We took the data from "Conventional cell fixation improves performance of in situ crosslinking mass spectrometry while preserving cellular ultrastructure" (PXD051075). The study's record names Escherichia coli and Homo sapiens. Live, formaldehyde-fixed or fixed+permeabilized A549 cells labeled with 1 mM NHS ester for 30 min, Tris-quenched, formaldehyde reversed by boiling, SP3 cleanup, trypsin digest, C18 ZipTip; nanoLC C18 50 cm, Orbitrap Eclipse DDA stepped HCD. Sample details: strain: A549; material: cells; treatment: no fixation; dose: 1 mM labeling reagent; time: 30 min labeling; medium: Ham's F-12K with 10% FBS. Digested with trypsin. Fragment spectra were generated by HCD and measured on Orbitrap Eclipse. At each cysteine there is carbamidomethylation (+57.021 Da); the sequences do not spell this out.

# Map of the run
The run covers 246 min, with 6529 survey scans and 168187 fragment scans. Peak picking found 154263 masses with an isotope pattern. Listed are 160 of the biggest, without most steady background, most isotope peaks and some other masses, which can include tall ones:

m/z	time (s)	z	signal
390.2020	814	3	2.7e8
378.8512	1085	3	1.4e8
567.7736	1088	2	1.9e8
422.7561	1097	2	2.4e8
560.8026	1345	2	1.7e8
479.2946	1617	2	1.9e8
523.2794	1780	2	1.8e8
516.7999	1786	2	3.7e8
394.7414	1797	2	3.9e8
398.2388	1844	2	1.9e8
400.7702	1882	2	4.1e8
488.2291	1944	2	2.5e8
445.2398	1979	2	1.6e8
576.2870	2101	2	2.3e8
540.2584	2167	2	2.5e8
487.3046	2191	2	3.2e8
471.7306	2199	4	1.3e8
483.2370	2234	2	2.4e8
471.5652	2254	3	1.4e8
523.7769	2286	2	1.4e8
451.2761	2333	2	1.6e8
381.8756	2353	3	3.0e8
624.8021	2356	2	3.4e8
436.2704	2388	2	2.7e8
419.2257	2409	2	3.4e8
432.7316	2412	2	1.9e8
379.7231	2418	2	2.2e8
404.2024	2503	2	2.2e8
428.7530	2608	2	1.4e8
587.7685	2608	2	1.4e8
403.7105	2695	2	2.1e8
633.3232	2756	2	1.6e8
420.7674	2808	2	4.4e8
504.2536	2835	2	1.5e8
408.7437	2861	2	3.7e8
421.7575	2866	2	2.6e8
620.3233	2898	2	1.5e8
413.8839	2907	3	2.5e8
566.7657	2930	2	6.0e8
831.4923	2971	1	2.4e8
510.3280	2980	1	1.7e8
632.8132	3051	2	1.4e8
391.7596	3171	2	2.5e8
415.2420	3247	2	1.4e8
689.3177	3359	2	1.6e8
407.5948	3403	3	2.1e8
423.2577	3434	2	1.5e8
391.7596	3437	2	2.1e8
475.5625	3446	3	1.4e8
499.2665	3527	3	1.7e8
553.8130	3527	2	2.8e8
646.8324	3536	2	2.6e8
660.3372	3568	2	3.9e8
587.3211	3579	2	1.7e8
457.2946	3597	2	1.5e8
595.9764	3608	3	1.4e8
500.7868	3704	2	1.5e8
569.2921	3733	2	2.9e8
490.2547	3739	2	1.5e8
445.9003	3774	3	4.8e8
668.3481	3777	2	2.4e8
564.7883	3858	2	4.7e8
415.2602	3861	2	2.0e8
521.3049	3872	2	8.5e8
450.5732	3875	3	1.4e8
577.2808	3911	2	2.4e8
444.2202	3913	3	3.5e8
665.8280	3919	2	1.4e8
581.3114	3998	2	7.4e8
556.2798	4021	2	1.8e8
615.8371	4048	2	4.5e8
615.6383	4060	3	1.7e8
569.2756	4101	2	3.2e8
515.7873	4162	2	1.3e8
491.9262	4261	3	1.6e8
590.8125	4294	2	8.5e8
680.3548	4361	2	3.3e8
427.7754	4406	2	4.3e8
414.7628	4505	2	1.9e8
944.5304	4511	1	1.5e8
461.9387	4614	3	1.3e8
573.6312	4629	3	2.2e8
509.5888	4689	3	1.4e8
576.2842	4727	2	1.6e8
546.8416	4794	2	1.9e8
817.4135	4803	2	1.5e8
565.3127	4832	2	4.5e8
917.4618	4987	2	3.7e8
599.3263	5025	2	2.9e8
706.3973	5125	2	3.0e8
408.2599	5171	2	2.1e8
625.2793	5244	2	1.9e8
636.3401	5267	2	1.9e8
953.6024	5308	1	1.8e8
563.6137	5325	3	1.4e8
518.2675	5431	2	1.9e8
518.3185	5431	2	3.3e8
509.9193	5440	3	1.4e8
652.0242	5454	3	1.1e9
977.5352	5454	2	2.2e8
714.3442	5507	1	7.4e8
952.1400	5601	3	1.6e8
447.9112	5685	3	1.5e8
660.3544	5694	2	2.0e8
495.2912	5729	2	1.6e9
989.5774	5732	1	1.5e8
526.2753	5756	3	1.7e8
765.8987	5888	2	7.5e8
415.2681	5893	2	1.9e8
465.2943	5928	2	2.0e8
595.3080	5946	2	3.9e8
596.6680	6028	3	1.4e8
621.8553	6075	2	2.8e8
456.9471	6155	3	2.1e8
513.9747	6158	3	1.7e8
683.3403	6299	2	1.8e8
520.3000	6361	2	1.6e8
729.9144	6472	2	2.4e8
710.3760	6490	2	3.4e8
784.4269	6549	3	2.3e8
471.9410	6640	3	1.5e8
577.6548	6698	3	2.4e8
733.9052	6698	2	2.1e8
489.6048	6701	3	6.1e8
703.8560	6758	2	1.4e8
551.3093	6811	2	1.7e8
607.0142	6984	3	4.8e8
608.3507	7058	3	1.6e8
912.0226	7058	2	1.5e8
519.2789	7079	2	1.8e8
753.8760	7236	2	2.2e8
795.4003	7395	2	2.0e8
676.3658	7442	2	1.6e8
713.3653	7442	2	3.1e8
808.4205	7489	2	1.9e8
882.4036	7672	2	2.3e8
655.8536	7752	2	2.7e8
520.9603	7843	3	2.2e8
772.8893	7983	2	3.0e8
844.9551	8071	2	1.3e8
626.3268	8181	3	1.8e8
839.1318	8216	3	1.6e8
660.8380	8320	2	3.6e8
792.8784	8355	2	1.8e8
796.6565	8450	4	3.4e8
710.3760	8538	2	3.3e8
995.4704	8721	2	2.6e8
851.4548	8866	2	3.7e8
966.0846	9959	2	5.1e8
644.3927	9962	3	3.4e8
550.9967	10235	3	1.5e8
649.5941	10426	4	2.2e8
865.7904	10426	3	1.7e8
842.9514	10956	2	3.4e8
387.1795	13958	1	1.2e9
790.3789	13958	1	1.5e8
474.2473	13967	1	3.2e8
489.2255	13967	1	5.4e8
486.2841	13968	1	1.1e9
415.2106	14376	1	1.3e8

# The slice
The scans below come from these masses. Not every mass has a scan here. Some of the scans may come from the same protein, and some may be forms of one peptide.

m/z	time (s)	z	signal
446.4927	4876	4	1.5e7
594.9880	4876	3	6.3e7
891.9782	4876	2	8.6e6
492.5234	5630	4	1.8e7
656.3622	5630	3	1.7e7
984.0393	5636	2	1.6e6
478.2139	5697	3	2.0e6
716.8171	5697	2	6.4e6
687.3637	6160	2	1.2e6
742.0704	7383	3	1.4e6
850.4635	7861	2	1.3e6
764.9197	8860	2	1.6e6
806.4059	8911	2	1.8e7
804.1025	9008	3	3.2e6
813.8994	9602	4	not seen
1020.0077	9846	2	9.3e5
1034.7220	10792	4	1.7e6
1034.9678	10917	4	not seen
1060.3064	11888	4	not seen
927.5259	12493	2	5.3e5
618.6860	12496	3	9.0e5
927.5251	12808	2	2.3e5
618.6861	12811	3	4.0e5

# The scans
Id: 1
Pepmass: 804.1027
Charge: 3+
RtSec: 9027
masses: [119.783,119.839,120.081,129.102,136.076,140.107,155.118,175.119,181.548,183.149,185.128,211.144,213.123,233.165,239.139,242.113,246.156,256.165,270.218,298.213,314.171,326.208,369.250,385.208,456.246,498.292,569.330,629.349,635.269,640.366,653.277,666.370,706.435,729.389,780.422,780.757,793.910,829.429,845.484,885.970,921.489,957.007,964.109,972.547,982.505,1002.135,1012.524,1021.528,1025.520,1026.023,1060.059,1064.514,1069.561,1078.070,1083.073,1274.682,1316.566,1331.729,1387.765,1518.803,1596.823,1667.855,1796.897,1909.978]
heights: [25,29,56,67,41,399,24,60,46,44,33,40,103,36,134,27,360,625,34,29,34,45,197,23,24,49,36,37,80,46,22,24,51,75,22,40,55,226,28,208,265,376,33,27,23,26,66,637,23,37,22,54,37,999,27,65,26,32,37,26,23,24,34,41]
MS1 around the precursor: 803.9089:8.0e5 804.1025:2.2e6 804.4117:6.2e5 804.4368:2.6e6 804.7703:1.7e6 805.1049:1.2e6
Peptide candidates: {"ALK[Propionyl]EANGYVLFGKPM[Oxidation]VVQFAR": "possible, 40%", "another sequence or form": "possible, 60%"}
Source protein: RNA-binding region-containing protein 3 (RNPC3, Q96LT9), if the peptide is right
Fragment matches: 1021.528 (y18^2) | 957.007 (y17^2) | 246.156 (y2) | 921.489 (y16^2) | 369.250 (b3) | 1012.524 (y18-H2O^2) | 175.119 (y1) | 120.081 (imm F) | 498.292 (b4) | 136.076 (imm Y) | 780.757 (y20^3 isotope) | 569.330 (b5) | 185.128 (b2) | 1083.073 (b19^2) | 385.208 (internal K[Propionyl]EA) | 780.422 (y20^3)

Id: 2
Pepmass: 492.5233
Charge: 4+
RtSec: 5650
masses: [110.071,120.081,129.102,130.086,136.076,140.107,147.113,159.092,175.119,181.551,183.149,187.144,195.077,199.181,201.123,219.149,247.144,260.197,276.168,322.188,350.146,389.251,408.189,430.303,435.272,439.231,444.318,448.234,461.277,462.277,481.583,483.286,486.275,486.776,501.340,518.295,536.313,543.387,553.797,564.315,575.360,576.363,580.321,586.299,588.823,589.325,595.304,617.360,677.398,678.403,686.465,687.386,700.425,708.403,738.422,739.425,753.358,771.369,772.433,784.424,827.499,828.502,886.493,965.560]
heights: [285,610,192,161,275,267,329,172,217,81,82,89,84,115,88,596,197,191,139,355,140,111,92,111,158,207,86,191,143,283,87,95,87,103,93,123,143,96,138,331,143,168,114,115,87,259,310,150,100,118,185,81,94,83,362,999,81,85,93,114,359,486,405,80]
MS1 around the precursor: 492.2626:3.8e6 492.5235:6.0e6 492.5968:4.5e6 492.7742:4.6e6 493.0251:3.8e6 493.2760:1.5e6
Peptide candidates: {"K[Propionyl]HLEINPDHPIVETLR": "probable, 90%"}
Source protein: Heat shock protein HSP 90-beta (HSP90AB1, P08238)
Fragment matches: 827.499 (y7) | 322.188 (b2) | 564.315 (b4) | 110.071 (imm H) | 175.119 (y1) | 435.272 (b3) | 617.360 (y5) | 518.295 (y4) | 389.251 (y3) | 677.398 (b5) | 588.823 (y10^2)

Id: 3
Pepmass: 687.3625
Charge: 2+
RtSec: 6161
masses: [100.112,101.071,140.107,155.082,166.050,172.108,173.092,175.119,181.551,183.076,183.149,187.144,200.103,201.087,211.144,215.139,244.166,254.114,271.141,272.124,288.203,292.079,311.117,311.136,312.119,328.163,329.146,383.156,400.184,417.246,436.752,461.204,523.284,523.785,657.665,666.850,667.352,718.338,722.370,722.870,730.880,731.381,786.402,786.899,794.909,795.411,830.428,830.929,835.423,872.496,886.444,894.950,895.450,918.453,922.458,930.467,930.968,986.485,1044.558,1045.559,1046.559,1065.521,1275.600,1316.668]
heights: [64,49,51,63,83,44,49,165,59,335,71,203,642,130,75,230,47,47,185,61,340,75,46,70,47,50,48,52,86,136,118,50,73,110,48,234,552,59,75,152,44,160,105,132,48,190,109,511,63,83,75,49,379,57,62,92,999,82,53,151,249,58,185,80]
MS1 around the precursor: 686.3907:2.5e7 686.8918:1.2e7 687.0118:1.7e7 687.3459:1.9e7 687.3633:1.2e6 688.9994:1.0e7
Peptide candidates: none found

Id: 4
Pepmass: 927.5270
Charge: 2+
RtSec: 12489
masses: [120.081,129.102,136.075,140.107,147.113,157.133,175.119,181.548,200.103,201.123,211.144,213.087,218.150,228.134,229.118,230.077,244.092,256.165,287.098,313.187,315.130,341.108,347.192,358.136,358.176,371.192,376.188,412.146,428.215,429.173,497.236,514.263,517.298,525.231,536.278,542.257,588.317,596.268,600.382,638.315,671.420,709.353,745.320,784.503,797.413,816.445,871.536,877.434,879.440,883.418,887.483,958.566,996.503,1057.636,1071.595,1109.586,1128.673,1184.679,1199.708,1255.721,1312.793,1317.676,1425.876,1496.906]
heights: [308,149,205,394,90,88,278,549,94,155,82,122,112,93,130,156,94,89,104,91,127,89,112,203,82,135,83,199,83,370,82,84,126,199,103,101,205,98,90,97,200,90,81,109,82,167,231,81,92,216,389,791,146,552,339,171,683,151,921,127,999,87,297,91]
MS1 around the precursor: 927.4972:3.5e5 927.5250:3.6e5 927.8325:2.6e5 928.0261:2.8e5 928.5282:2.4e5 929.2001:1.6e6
Peptide candidates: {"NDGAAILAAVSSIAQK[Propionyl]IR": "probable, 90%"}
Source protein: NADH-ubiquinone oxidoreductase 75 kDa subunit, mitochondrial (NDUFS1, P28331)
Fragment matches: 1312.793 (y12) | 1199.708 (y11) | 958.566 (y8) | 1128.673 (y10) | 1057.636 (y9) | 429.173 (b5) | 1425.876 (y13) | 175.119 (y1) | 871.536 (y7) | 358.136 (b4) | 671.420 (y5) | 412.146 (b5-NH3) | 525.231 (b6-NH3) | 230.077 (b2) | 201.123 (internal SI) | 315.130 (internal DGAA) | 784.503 (y6) | 287.098 (b3) | 542.257 (b6) | 638.315 (b7-NH3) | 200.103 (internal AQ) | 244.092 (internal DGA) | 313.187 (internal QK[Propionyl]) | 1496.906 (y14) | 709.353 (b8-NH3) | 600.382 (y4) | 341.108 (b4-NH3) | 256.165 (internal AAI) | 514.263 (a6) | 797.413 (b9)

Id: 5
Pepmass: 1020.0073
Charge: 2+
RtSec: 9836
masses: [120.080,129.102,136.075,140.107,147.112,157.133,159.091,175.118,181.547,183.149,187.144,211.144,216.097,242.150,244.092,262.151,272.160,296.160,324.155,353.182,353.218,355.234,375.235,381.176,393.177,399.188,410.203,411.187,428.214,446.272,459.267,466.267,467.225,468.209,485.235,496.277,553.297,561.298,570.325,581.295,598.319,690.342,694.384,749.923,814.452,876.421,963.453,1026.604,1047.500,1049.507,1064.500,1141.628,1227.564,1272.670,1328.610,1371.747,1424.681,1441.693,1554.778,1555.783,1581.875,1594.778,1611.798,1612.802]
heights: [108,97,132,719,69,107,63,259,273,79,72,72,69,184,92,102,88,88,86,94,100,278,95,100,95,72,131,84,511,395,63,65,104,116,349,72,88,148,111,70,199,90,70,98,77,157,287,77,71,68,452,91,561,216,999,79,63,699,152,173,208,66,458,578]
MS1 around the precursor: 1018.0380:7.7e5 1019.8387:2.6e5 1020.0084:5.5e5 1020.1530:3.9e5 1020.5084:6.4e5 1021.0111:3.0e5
Peptide candidates: {"NEK[Propionyl]GLLTYTSWEDALSR": "probable, 90%"}
Source protein: NADH-ubiquinone oxidoreductase 75 kDa subunit, mitochondrial (NDUFS1, P28331)
Fragment matches: 1328.610 (y11) | 1441.693 (y12) | 1612.802 (y14 isotope) | 1227.564 (y10) | 428.214 (b3) | 1611.798 (y14) | 1064.500 (y9) | 446.272 (y4) | 485.235 (b4) | 963.453 (y8) | 355.234 (internal K[Propionyl]GL) | 175.118 (y1) | 598.319 (b5) | 242.150 (internal K[Propionyl]G) | 1555.783 (y13 isotope) | 876.421 (y7) | 1554.778 (y13) | 561.298 (y5) | 136.075 (imm Y) | 410.203 (b3-H2O) | 468.209 (b4-NH3) | 570.325 (a5) | 467.225 (b4-H2O) | 262.151 (y2) | 375.235 (y3) | 244.092 (b2) | 690.342 (y6) | 272.160 (internal ALS) | 411.187 (b3-NH3) | 581.295 (b5-NH3) | 216.097 (a2) | 1594.778 (y14-NH3) | 159.091 (imm W)

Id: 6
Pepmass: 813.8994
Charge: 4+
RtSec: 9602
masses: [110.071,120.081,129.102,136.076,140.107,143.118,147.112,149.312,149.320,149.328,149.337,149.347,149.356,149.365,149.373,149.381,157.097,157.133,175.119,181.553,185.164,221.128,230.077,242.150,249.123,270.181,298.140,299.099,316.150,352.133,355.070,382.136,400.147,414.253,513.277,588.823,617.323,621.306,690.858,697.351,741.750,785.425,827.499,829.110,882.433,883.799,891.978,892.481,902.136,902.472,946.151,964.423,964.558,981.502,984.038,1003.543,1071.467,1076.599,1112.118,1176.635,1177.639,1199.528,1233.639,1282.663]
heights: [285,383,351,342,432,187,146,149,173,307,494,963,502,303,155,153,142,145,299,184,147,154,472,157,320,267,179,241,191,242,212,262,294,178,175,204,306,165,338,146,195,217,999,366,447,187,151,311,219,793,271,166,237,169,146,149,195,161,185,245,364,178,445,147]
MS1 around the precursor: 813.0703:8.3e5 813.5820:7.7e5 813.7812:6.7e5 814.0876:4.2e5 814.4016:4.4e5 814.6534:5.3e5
Peptide candidates: {"DNSTMGYMMAK[Propionyl]K[Propionyl]HLEINPDHPIVETLR": "unlikely, 35%", "another sequence or form": "likely, 65%"}
Source protein: Heat shock protein HSP 90-beta (HSP90AB1, P08238), if the peptide is right
Fragment matches: 827.499 (y7) | 230.077 (b2) | 136.076 (imm Y) | 892.481 (y15^2 isotope) | 175.119 (y1) | 400.147 (b4-H2O) | 110.071 (imm H) | 1176.635 (y10) | 352.133 (internal MGY) | 299.099 (b3-H2O) | 964.558 (y8) | 902.136 (y22^3) | 588.823 (y10^2) | 414.253 (y7^2) | 891.978 (y15^2) | 984.038 (y16^2)

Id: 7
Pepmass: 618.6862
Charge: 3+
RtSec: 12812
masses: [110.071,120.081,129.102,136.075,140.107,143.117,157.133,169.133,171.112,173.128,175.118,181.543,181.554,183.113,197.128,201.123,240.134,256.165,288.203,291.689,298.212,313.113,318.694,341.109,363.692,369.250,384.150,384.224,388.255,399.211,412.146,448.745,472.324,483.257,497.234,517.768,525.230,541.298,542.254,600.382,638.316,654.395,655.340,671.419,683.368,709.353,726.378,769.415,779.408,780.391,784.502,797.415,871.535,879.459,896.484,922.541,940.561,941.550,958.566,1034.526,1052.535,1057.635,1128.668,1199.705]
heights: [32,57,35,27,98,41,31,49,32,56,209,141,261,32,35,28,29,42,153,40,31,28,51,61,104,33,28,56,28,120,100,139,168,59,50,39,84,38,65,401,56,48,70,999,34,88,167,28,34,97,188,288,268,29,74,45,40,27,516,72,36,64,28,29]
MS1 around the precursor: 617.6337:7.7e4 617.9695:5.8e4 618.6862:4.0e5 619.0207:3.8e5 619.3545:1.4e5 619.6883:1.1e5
Same neutral mass as scan 4, at another charge, but 5 min later. Shared peaks include scan 4's y4, y5, y6, y7, y8, y9, y10 and y11.
Peptide candidates: {"NDGAAILAAVSSIAQK[Propionyl]IR": "probable, 90%"}
Source protein: NADH-ubiquinone oxidoreductase 75 kDa subunit, mitochondrial (NDUFS1, P28331)
Fragment matches: 671.419 (y5) | 958.566 (y8) | 600.382 (y4) | 797.415 (b9) | 871.535 (y7) | 175.118 (y1) | 784.502 (y6) | 472.324 (y3) | 726.378 (b8) | 288.203 (y2) | 412.146 (b5-NH3) | 780.391 (b9-NH3) | 709.353 (b8-NH3) | 525.230 (b6-NH3) | 896.484 (b10) | 655.340 (b7) | 542.254 (b6) | 1057.635 (y9) | 341.109 (b4-NH3) | 384.224 (internal AQK[Propionyl]) | 173.128 (internal SI-CO) | 638.316 (b7-NH3) | 654.395 (y5-NH3) | 256.165 (internal AAI) | 143.117 (internal AV-CO) | 940.561 (y8-H2O) | 1052.535 (b12-H2O) | 779.408 (b9-H2O) | 369.250 (internal AAIL) | 171.112 (internal AV) | 183.113 (internal SI-H2O) | 298.212 (internal K[Propionyl]I) | 879.459 (b10-NH3) | 1199.705 (y11) | 201.123 (internal SI) | 769.415 (a9) | 1128.668 (y10)

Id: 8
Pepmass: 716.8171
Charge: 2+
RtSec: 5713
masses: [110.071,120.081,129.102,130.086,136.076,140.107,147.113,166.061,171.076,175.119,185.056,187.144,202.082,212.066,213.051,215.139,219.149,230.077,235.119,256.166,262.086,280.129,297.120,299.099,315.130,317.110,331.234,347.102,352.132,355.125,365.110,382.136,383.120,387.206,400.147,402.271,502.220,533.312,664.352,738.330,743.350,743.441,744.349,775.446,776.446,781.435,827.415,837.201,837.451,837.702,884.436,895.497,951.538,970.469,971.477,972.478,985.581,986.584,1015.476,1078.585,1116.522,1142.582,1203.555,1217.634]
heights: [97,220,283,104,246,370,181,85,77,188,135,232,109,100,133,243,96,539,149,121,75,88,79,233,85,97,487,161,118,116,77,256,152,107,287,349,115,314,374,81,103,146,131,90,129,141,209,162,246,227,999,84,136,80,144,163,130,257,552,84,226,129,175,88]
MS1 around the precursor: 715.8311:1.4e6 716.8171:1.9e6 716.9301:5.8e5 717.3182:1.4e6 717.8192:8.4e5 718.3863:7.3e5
Peptide candidates: {"DNSTMGYMMAK[Propionyl]K": "probable, 90%"}
Source protein: Heat shock protein HSP 90-beta (HSP90AB1, P08238) (or a close relative)
Fragment matches: 884.436 (y7) | 1015.476 (y8) | 230.077 (b2) | 331.234 (y2) | 664.352 (y5) | 402.271 (y3) | 533.312 (y4) | 400.147 (b4-H2O) | 129.102 (y1-H2O) | 136.076 (imm Y) | 299.099 (b3-H2O) | 1116.522 (y9) | 827.415 (y6) | 147.113 (y1) | 1203.555 (y10) | 213.051 (b2-NH3) | 256.166 (internal AK[Propionyl]) | 352.132 (internal MGY) | 202.082 (a2) | 387.206 (internal MAK[Propionyl]) | 130.086 (y1-NH3) | 212.066 (b2-H2O) | 317.110 (b3)

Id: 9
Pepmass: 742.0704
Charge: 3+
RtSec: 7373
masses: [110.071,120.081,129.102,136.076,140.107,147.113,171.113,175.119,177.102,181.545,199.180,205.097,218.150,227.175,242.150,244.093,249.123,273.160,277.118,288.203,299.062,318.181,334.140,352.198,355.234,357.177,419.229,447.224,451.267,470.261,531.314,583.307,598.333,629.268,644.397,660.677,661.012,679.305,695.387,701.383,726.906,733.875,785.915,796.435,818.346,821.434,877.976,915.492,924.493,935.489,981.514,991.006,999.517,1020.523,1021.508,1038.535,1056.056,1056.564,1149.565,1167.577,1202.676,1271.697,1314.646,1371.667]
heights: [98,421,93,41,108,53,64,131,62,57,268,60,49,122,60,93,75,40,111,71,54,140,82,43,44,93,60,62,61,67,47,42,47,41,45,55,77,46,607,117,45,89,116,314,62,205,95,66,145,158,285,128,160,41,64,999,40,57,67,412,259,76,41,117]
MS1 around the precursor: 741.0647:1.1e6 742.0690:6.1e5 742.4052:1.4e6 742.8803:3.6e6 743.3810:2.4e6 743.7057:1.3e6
Peptide candidates: {"ILQDIASGSHPFSQVLK[Propionyl]EAK": "probable, 85%", "another sequence or form": "unlikely, 15%"}
Source protein: NADH-ubiquinone oxidoreductase 75 kDa subunit, mitochondrial (NDUFS1, P28331)
Fragment matches: 120.081 (imm F) | 199.180 (a2) | 1202.676 (y10) | 821.434 (y15^2) | 999.517 (y18^2) | 935.489 (y17^2) | 991.006 (y18-NH3^2) | 227.175 (b2) | 785.915 (y14^2) | 110.071 (imm H) | 877.976 (y16^2) | 357.177 (internal LQD) | 129.102 (y1-H2O) | 470.261 (b4) | 1056.564 (y19^2 isotope) | 147.113 (y1) | 218.150 (y2) | 531.314 (y4) | 644.397 (y5) | 355.234 (b3) | 1056.056 (y19^2)

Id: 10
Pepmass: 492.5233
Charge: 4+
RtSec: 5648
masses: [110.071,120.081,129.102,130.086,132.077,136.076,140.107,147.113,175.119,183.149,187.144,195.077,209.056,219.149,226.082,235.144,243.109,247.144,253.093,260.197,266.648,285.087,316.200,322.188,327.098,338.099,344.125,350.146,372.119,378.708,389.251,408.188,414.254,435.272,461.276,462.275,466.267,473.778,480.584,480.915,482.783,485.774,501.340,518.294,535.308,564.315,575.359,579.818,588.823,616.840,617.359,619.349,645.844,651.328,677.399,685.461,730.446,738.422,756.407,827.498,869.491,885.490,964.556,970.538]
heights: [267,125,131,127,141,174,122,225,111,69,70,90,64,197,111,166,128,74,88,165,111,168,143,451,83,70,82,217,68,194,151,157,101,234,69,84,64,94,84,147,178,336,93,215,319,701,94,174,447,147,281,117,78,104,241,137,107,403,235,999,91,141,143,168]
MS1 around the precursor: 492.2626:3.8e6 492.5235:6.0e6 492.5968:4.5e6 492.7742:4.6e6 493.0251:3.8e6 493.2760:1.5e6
Same precursor as scan 2 and at about the same time. The peaks in common include scan 2's b4, b5, y1, y3, y4, y5, y7 and y10^2.
Peptide candidates: {"K[Propionyl]HLEINPDHPIVETLR": "probable, 90%"}
Source protein: Heat shock protein HSP 90-beta (HSP90AB1, P08238)
Fragment matches: 827.498 (y7) | 564.315 (b4) | 322.188 (b2) | 588.823 (y10^2) | 617.359 (y5) | 110.071 (imm H) | 677.399 (b5) | 435.272 (b3) | 350.146 (internal PDH) | 518.294 (y4) | 482.783 (y8^2) | 579.818 (y10-H2O^2) | 389.251 (y3) | 964.556 (y8) | 175.119 (y1) | 730.446 (y6) | 414.254 (y7^2) | 473.778 (y8-H2O^2) | 253.093 (internal DH) | 645.844 (y11^2)

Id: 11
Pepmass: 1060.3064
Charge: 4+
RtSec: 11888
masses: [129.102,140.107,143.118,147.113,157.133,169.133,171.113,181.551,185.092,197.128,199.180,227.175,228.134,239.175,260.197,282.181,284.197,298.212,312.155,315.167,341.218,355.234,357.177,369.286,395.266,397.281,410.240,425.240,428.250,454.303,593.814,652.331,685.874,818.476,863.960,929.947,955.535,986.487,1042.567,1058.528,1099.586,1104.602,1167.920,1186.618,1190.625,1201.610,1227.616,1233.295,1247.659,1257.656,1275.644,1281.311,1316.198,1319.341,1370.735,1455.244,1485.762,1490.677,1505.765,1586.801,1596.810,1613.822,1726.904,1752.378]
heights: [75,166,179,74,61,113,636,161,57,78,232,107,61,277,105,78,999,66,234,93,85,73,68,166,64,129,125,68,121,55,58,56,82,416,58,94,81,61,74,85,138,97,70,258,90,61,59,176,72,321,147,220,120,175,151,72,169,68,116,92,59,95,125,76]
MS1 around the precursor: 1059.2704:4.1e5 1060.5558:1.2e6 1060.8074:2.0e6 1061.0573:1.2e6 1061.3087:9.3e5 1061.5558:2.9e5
Peptide candidates: {"VALIGSPVDLTYTYDHLGDSPK[Propionyl]ILQDIASGSHPFSQVLK": "probable, 90%"}
Source protein: NADH-ubiquinone oxidoreductase 75 kDa subunit, mitochondrial (NDUFS1, P28331)
Fragment matches: 284.197 (b3) | 171.113 (b2) | 818.476 (y7) | 1257.656 (y12) | 1186.618 (y11) | 312.155 (internal PVD) | 199.180 (internal LI-CO) | 1281.311 (y35^3) | 143.118 (a2) | 1233.295 (y33^3) | 1485.762 (y14) | 369.286 (a4) | 1370.735 (y13) | 1099.586 (y10) | 397.281 (b4) | 1726.904 (y16) | 428.250 (internal SQVL) | 169.133 (internal PV-CO) | 227.175 (internal LI) | 260.197 (y2) | 1104.602 (y20^2) | 1613.822 (y15) | 315.167 (internal SQV) | 1586.801 (y28^2) | 1190.625 (y22^2) | 341.218 (internal QVL) | 685.874 (y13^2) | 955.535 (y8) | 197.128 (internal PV) | 282.181 (internal PK[Propionyl]) | 129.102 (y1-H2O) | 1042.567 (y9) | 147.113 (y1) | 355.234 (internal ILQ) | 1167.920 (y31^3) | 357.177 (internal LQD) | 425.240 (internal PVDL) | 298.212 (internal K[Propionyl]I) | 395.266 (internal PK[Propionyl]I) | 228.134 (internal QV) | 1596.810 (y15-NH3) | 863.960 (y16^2) | 593.814 (y11^2) | 185.092 (internal SP) | 454.303 (b5)

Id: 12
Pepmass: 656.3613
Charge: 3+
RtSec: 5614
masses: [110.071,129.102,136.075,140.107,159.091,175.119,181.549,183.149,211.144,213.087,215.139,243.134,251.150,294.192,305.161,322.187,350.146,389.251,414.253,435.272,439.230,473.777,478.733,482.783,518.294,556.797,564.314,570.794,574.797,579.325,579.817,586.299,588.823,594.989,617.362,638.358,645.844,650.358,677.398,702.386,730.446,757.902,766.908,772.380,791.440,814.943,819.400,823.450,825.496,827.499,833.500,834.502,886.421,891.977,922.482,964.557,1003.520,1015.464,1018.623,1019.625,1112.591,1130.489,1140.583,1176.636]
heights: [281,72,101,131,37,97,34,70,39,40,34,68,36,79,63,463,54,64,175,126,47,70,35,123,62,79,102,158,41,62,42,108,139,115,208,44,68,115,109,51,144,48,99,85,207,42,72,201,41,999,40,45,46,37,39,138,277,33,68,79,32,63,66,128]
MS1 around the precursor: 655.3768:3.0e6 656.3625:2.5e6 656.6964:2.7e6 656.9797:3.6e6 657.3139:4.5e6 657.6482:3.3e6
The same neutral mass as scan 2, in a different charge state. Shared peaks include scan 2's b4, b5, y1, y3, y4, y5, y7 and y10^2.
Peptide candidates: {"K[Propionyl]HLEINPDHPIVETLR": "probable, 90%"}
Source protein: Heat shock protein HSP 90-beta (HSP90AB1, P08238)
Fragment matches: 827.499 (y7) | 322.187 (b2) | 110.071 (imm H) | 1003.520 (b8) | 617.362 (y5) | 791.440 (b6) | 823.450 (y14^2) | 414.253 (y7^2) | 570.794 (b9^2) | 730.446 (y6) | 588.823 (y10^2) | 964.557 (y8) | 1176.636 (y10) | 435.272 (b3) | 482.783 (y8^2) | 594.989 (y15^3) | 650.358 (prec-H2O^3) | 677.398 (b5) | 564.314 (b4) | 766.908 (y13^2) | 175.119 (y1) | 294.192 (a2) | 183.149 (internal PI-CO) | 473.777 (y8-H2O^2) | 243.134 (internal LE) | 645.844 (y11^2) | 1140.583 (b9) | 389.251 (y3) | 305.161 (b2-NH3) | 518.294 (y4) | 350.146 (internal PDH) | 702.386 (y12^2) | 757.902 (y13-H2O^2) | 814.943 (y14-NH3^2) | 579.817 (y10-H2O^2) | 213.087 (internal PD) | 211.144 (internal PI) | 891.977 (y15^2) | 251.150 (internal HL) | 215.139 (internal TL) | 1112.591 (a9)

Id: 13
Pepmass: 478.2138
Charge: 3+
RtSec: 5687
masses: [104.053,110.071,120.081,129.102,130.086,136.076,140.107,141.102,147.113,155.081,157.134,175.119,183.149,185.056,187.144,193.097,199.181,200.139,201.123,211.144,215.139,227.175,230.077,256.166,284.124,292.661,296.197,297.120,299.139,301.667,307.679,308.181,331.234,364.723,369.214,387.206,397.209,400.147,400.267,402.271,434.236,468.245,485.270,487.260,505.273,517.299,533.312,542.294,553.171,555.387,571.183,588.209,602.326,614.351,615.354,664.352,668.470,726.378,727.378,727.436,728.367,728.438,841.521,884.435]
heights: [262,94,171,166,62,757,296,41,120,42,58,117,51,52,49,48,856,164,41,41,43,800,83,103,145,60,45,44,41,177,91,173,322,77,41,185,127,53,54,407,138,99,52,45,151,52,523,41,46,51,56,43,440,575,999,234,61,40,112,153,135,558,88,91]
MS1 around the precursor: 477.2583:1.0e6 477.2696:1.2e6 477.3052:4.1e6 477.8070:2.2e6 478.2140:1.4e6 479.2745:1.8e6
The same neutral mass as scan 8, at another charge and at about the same time. Recurring here: scan 8's b2, y1, y2, y3, y4, y5 and y7.
Peptide candidates: {"DNSTMGYMMAK[Propionyl]K": "probable, 90%"}
Source protein: Heat shock protein HSP 90-beta (HSP90AB1, P08238) (or a close relative)
Fragment matches: 136.076 (imm Y) | 533.312 (y4) | 402.271 (y3) | 331.234 (y2) | 104.053 (imm M) | 664.352 (y5) | 387.206 (internal MAK[Propionyl]) | 129.102 (y1-H2O) | 147.113 (y1) | 884.435 (y7) | 230.077 (b2) | 130.086 (y1-NH3) | 400.147 (b4-H2O) | 588.209 (b6-H2O)

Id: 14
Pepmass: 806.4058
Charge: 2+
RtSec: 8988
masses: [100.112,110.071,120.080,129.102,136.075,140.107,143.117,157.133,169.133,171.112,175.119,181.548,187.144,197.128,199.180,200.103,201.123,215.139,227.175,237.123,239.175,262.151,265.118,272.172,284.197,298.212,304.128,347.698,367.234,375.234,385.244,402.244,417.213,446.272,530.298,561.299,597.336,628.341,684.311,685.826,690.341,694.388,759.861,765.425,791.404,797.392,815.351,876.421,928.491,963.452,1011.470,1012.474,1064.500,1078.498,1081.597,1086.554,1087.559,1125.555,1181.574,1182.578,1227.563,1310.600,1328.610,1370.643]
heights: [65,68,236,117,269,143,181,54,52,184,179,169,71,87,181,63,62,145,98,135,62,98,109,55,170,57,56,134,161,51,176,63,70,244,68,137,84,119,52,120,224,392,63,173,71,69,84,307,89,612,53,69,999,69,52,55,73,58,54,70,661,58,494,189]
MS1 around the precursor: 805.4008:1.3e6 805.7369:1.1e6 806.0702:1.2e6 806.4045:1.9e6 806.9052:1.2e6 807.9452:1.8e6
Against scan 5, the neutral mass is about 427.20 Da lighter. The peaks in common include scan 5's y4, y5, y6, y7, y8, y9, y10 and y11. Shifted by that mass: scan 5's b5 to 171.112 (b2 here).
Peptide candidates: {"GLLTYTSWEDALSR": "confident, 99%"}
Source protein: NADH-ubiquinone oxidoreductase 75 kDa subunit, mitochondrial (NDUFS1, P28331)
Fragment matches: 1064.500 (y9) | 1227.563 (y10) | 963.452 (y8) | 1328.610 (y11) | 876.421 (y7) | 136.075 (imm Y) | 446.272 (y4) | 690.341 (y6) | 171.112 (b2) | 143.117 (a2) | 199.180 (internal LL-CO) | 175.119 (y1) | 385.244 (b4) | 284.197 (b3) | 367.234 (b4-H2O) | 215.139 (internal LT) | 561.299 (y5) | 237.123 (internal TY-CO) | 265.118 (internal TY) | 227.175 (internal LL) | 262.151 (y2) | 197.128 (internal LT-H2O) | 187.144 (internal LT-CO) | 797.392 (prec-H2O^2) | 530.298 (b5-H2O) | 201.123 (internal LS) | 1310.600 (y11-H2O) | 375.234 (y3)
Further peaks fit a co-eluting peptide: LNDGHFMPVLGFGTYAPPEVPR, 3+, precursor 805.40. Ions: 272.172 (y2) | 597.336 (y5) | 684.311 (b6) | 694.388 (y6) | 765.425 (y7) | 815.351 (b7) | 928.491 (y8) | 1011.470 (b9) | 1086.554 (y10) | 1181.574 (b11)

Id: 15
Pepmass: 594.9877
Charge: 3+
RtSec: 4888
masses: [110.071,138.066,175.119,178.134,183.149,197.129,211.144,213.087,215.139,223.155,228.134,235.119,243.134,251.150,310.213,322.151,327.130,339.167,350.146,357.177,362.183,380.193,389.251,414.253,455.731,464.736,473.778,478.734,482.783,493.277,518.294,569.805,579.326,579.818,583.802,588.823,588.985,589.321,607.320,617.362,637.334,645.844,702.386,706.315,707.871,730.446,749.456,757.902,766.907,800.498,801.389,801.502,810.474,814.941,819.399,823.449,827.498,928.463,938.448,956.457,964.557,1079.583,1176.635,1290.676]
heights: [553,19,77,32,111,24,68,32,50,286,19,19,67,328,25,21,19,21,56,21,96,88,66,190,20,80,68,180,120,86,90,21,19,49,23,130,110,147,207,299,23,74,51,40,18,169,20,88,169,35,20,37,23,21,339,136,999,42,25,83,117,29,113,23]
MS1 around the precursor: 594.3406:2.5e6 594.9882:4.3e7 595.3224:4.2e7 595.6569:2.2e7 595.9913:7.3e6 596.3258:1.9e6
Compared with scan 12, the neutral mass is about 184.12 Da lighter. Shared peaks include scan 12's y8, y8^2, y10, y10^2, y11^2, y12^2, y13^2 and y14^2. Moved by the same mass: that scan's b3 to 251.150 (b2 here), b4 to 380.193 (b3 here), b5 to 493.277 (b4 here), b6 to 607.320 (b5 here), b8 to 819.399 (b7 here).
Peptide candidates: {"HLEINPDHPIVETLR": "confident, 99%"}
Source protein: Heat shock protein HSP 90-beta (HSP90AB1, P08238)
Fragment matches: 827.498 (y7) | 110.071 (imm H) | 819.399 (b7) | 251.150 (b2) | 617.362 (y5) | 223.155 (a2) | 607.320 (b5) | 414.253 (y7^2) | 478.734 (b8^2) | 730.446 (y6) | 766.907 (y13^2) | 589.321 (prec-H2O^3 isotope) | 823.449 (y14^2) | 588.823 (y10^2) | 482.783 (y8^2) | 964.557 (y8) | 1176.635 (y10) | 183.149 (internal PI-CO) | 588.985 (prec-H2O^3) | 362.183 (b3-H2O) | 518.294 (y4) | 757.902 (y13-H2O^2) | 380.193 (b3) | 493.277 (b4) | 956.457 (b8) | 175.119 (y1) | 645.844 (y11^2) | 211.144 (internal PI) | 473.778 (y8-H2O^2) | 243.134 (internal LE) | 389.251 (y3) | 350.146 (internal PDH) | 702.386 (y12^2) | 215.139 (internal TL) | 579.818 (y10-H2O^2) | 928.463 (a8) | 213.087 (internal PD) | 1079.583 (y9) | 310.213 (internal PIV) | 938.448 (b8-H2O) | 197.129 (internal TL-H2O) | 1290.676 (y11) | 810.474 (y7-NH3) | 637.334 (y11-NH3^2) | 583.802 (b10^2) | 339.167 (internal EIN-H2O) | 814.941 (y14-NH3^2) | 357.177 (internal EIN) | 801.389 (b7-H2O) | 228.134 (internal IN) | 235.119 (internal HP) | 327.130 (internal NPD) | 579.326 (a5)

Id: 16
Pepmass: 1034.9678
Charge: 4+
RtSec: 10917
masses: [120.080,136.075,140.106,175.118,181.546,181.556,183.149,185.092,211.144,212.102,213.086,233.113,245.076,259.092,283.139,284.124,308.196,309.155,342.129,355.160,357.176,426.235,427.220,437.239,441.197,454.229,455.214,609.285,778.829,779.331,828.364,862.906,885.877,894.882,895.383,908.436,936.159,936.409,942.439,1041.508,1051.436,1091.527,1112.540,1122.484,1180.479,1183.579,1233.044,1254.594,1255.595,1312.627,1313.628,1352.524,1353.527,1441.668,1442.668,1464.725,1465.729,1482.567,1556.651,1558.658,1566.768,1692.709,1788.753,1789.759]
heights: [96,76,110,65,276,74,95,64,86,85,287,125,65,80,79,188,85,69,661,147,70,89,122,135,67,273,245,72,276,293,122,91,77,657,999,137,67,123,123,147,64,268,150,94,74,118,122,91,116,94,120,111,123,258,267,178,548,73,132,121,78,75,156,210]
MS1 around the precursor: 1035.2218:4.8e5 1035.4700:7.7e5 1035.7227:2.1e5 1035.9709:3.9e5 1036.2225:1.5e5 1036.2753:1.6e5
Peptide candidates: {"LGLGIDEDEVAAEEPN[Deamidated]AAVPDEIPPLEGDEDASRMEEVD": "unlikely, 30%", "another sequence or form": "likely, 70%"}
Source protein: Heat shock protein HSP 90-beta (HSP90AB1, P08238), if the peptide is right
Fragment matches: 895.383 (y16^2 isotope) | 342.129 (internal EPN[Deamidated]) | 894.882 (y16^2) | 454.229 (internal PN[Deamidated]AAV) | 1442.668 (b14 isotope) | 1441.668 (b14) | 455.214 (internal PDEI) | 1789.759 (y16 isotope) | 284.124 (internal PN[Deamidated]A) | 1788.753 (y16) | 1112.540 (b11) | 1041.508 (b10) | 355.160 (internal PN[Deamidated]AA) | 437.239 (internal EIPP) | 233.113 (y2) | 942.439 (b9) | 1353.527 (y12 isotope) | 936.409 (y8) | 1313.628 (b13 isotope) | 1183.579 (b12) | 1352.524 (y12) | 1312.627 (b13) | 308.196 (internal IPP) | 885.877 (y16-H2O^2) | 1180.479 (y10) | 609.285 (internal PPLEGD) | 357.176 (internal N[Deamidated]AAV) | 441.197 (internal VPDE) | 1051.436 (y9)

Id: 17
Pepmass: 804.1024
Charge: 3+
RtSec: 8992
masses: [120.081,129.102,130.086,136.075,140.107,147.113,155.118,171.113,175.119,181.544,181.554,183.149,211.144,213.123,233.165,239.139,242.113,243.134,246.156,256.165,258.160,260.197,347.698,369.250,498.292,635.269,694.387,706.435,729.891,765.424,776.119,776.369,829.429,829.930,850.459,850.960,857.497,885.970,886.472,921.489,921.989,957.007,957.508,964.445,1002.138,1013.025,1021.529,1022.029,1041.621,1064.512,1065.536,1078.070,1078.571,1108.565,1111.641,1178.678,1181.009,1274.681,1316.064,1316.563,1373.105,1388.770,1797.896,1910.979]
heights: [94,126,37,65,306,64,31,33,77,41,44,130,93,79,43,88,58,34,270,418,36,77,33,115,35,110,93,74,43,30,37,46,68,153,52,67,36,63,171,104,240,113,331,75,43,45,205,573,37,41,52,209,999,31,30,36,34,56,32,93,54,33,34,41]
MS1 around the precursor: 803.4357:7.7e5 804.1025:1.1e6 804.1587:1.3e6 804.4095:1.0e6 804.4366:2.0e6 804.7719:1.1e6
Peptide candidates: {"AK[Propionyl]LEANGYVLFGKPM[Oxidation]VVQFAR": "unlikely, 25%", "ALK[Propionyl]EANGYVLFGKPM[Oxidation]VVQFAR": "unlikely, 10%", "another sequence or form": "likely, 65%"}
The peaks leave doubt about the order of one residue pair.
Fragment matches for the first candidate: 256.165 (b2) | 246.156 (y2) | 1078.070 (y19^2) | 1021.529 (y18^2) | 369.250 (b3) | 957.007 (y17^2) | 921.489 (y16^2) | 120.081 (imm F) | 239.139 (b2-NH3) | 175.119 (y1) | 136.075 (imm Y) | 1013.025 (y18-NH3^2) | 498.292 (b4)

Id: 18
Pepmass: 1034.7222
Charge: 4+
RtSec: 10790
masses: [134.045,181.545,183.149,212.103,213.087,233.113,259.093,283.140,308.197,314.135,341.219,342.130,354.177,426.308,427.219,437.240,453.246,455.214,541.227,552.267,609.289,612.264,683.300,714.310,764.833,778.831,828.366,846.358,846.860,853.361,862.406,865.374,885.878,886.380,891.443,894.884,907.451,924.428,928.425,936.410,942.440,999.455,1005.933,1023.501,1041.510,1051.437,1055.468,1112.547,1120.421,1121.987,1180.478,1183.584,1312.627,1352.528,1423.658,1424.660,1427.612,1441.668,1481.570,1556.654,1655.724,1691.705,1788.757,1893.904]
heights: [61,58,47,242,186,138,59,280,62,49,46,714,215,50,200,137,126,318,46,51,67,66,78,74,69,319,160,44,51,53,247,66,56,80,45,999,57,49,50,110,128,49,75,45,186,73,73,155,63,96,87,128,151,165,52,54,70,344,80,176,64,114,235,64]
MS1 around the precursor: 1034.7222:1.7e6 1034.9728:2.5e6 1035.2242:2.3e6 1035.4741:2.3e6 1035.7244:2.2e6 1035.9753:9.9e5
Peptide candidates: {"LGLGIDEDEVAAEEPNAAVPDEIPPLEGDEDASRMEEVD": "probable, 90%"}
Source protein: Heat shock protein HSP 90-beta (HSP90AB1, P08238)
Fragment matches: 894.884 (y16^2) | 342.130 (internal PDE) | 1441.668 (b14) | 455.214 (internal PDEI) | 283.140 (internal PNA) | 212.103 (internal PN) | 1788.757 (y16) | 354.177 (internal PNAA) | 213.087 (internal PD) | 1041.510 (b10) | 1352.528 (y12) | 1112.547 (b11) | 1312.627 (b13) | 233.113 (y2) | 437.240 (internal EIPP) | 1183.584 (b12) | 942.440 (b9) | 453.246 (internal PNAAV) | 1691.705 (y15) | 936.410 (y8) | 1121.987 (y20^2) | 1180.478 (y10) | 1481.570 (y13) | 886.380 (y16-H2O^2 isotope) | 1051.437 (y9) | 609.289 (internal PPLEGD) | 865.374 (y7) | 1893.904 (b19) | 308.197 (internal IPP) | 134.045 (y1) | 259.093 (internal EE) | 885.878 (y16-H2O^2) | 1424.660 (b14-H2O isotope) | 1423.658 (b14-H2O) | 846.860 (y15^2 isotope) | 552.267 (internal PDEIP) | 924.428 (b9-H2O) | 341.219 (b4) | 1023.501 (b10-H2O) | 846.358 (y15^2)

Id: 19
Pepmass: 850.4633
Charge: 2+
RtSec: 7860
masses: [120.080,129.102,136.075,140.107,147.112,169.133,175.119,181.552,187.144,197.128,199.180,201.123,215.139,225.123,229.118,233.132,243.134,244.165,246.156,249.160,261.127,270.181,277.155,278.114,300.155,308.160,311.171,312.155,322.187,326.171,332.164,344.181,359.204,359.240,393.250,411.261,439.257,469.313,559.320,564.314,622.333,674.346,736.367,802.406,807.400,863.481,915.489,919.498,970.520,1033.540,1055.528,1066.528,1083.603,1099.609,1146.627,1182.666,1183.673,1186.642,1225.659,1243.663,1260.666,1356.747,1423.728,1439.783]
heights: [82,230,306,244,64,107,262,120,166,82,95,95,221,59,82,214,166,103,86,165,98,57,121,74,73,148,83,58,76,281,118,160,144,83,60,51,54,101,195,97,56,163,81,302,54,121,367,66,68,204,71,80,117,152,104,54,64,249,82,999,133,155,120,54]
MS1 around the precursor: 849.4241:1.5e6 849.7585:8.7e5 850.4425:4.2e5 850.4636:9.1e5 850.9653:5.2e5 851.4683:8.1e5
Peptide candidates: {"ELTIGSK[Propionyl]LQDAEIAR": "probable, 90%"}
Source protein: Protein S100-A6 (S100A6, P06703)
Fragment matches: 1243.663 (y11) | 915.489 (y8) | 802.406 (y7) | 326.171 (b3-H2O) | 175.119 (y1) | 1186.642 (y10) | 215.139 (a2) | 559.320 (y5) | 243.134 (b2) | 674.346 (y6) | 344.181 (b3) | 1356.747 (y12) | 1099.609 (y9) | 246.156 (y2) | 359.240 (y3) | 1225.659 (y11-H2O) | 225.123 (b2-H2O) | 622.333 (y11^2) | 1439.783 (y13-H2O) | 439.257 (b4-H2O)

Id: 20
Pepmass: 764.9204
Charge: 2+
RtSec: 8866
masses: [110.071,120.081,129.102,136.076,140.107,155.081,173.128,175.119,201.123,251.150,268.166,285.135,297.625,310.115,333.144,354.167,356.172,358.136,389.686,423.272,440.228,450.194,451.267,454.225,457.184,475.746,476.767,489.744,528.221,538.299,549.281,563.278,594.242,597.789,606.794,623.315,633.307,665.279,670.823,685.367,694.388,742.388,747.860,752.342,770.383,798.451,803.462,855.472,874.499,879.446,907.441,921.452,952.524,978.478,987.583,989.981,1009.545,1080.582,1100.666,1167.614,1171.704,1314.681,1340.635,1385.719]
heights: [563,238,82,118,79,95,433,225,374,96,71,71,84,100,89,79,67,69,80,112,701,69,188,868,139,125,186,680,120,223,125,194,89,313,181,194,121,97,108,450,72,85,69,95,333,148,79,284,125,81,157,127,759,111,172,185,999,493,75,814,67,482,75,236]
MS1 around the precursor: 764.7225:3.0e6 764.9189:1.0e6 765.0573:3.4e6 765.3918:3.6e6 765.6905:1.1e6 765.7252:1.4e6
Against scan 4, this peptide measures about 325.21 Da lighter. Shared peaks include scan 4's b4. Shifted by that mass: scan 4's y10 to 803.462 (y8 here), y11 to 874.499 (y9 here), y12 to 987.583 (y10 here), y13 to 1100.666 (y11 here), y14 to 1171.704 (y12 here).
Peptide candidates: {"NDGAAILAAVSSIAQK": "probable, 90%"}
Source protein: NADH-ubiquinone oxidoreductase 75 kDa subunit, mitochondrial (NDUFS1, P28331)
Fragment matches: 987.583 (y10) | 874.499 (y9) | 129.102 (y1-H2O) | 803.462 (y8) | 1100.666 (y11) | 358.136 (b4) | 1171.704 (y12)

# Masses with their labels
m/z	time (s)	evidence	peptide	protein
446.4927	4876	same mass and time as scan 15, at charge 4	HLEINPDHPIVETLR	HSP90AB1
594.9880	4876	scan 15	HLEINPDHPIVETLR	HSP90AB1
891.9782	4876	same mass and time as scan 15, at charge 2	HLEINPDHPIVETLR	HSP90AB1
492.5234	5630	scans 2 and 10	K[Propionyl]HLEINPDHPIVETLR	HSP90AB1
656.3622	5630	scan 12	K[Propionyl]HLEINPDHPIVETLR	HSP90AB1
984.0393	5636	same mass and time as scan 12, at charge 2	K[Propionyl]HLEINPDHPIVETLR	HSP90AB1
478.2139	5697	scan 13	DNSTMGYMMAK[Propionyl]K	HSP90AB1 (or a close relative)
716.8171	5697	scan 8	DNSTMGYMMAK[Propionyl]K	HSP90AB1 (or a close relative)
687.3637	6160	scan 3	unknown	-
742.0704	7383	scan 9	ILQDIASGSHPFSQVLK[Propionyl]EAK	NDUFS1
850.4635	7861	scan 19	ELTIGSK[Propionyl]LQDAEIAR	S100A6
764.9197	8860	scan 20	NDGAAILAAVSSIAQK	NDUFS1
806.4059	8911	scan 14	GLLTYTSWEDALSR	NDUFS1
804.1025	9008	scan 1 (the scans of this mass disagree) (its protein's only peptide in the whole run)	ALK[Propionyl]EANGYVLFGKPM[Oxidation]VVQFAR (only a guess)	RNPC3, if the peptide is right (rests on one peptide)
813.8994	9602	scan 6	DNSTMGYMMAK[Propionyl]K[Propionyl]HLEINPDHPIVETLR (only a guess)	HSP90AB1, if the peptide is right
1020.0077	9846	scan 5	NEK[Propionyl]GLLTYTSWEDALSR	NDUFS1
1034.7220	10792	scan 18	LGLGIDEDEVAAEEPNAAVPDEIPPLEGDEDASRMEEVD	HSP90AB1
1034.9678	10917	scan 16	LGLGIDEDEVAAEEPN[Deamidated]AAVPDEIPPLEGDEDASRMEEVD (only a guess)	HSP90AB1, if the peptide is right
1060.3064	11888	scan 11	VALIGSPVDLTYTYDHLGDSPK[Propionyl]ILQDIASGSHPFSQVLK	NDUFS1
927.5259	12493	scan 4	NDGAAILAAVSSIAQK[Propionyl]IR	NDUFS1
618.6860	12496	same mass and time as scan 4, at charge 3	NDGAAILAAVSSIAQK[Propionyl]IR	NDUFS1
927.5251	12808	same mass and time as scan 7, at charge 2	NDGAAILAAVSSIAQK[Propionyl]IR	NDUFS1
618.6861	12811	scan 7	NDGAAILAAVSSIAQK[Propionyl]IR	NDUFS1

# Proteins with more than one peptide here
- Scans 2, 8, 10, 12, 13, 15 and 18: 4 peptides of Heat shock protein HSP 90-beta (HSP90AB1, P08238). These scans cover residues 613-639 and 686-724 of its 724 residues. 1 of the peptides could also come from a close relative. Scans 6 and 16 may belong here too.
- Scans 4, 5, 7, 9, 11, 14 and 20: 6 peptides of NADH-ubiquinone oxidoreductase 75 kDa subunit, mitochondrial (NDUFS1, P28331). These scans cover residues 309-325, 429-470 and 484-501 of its 727 residues.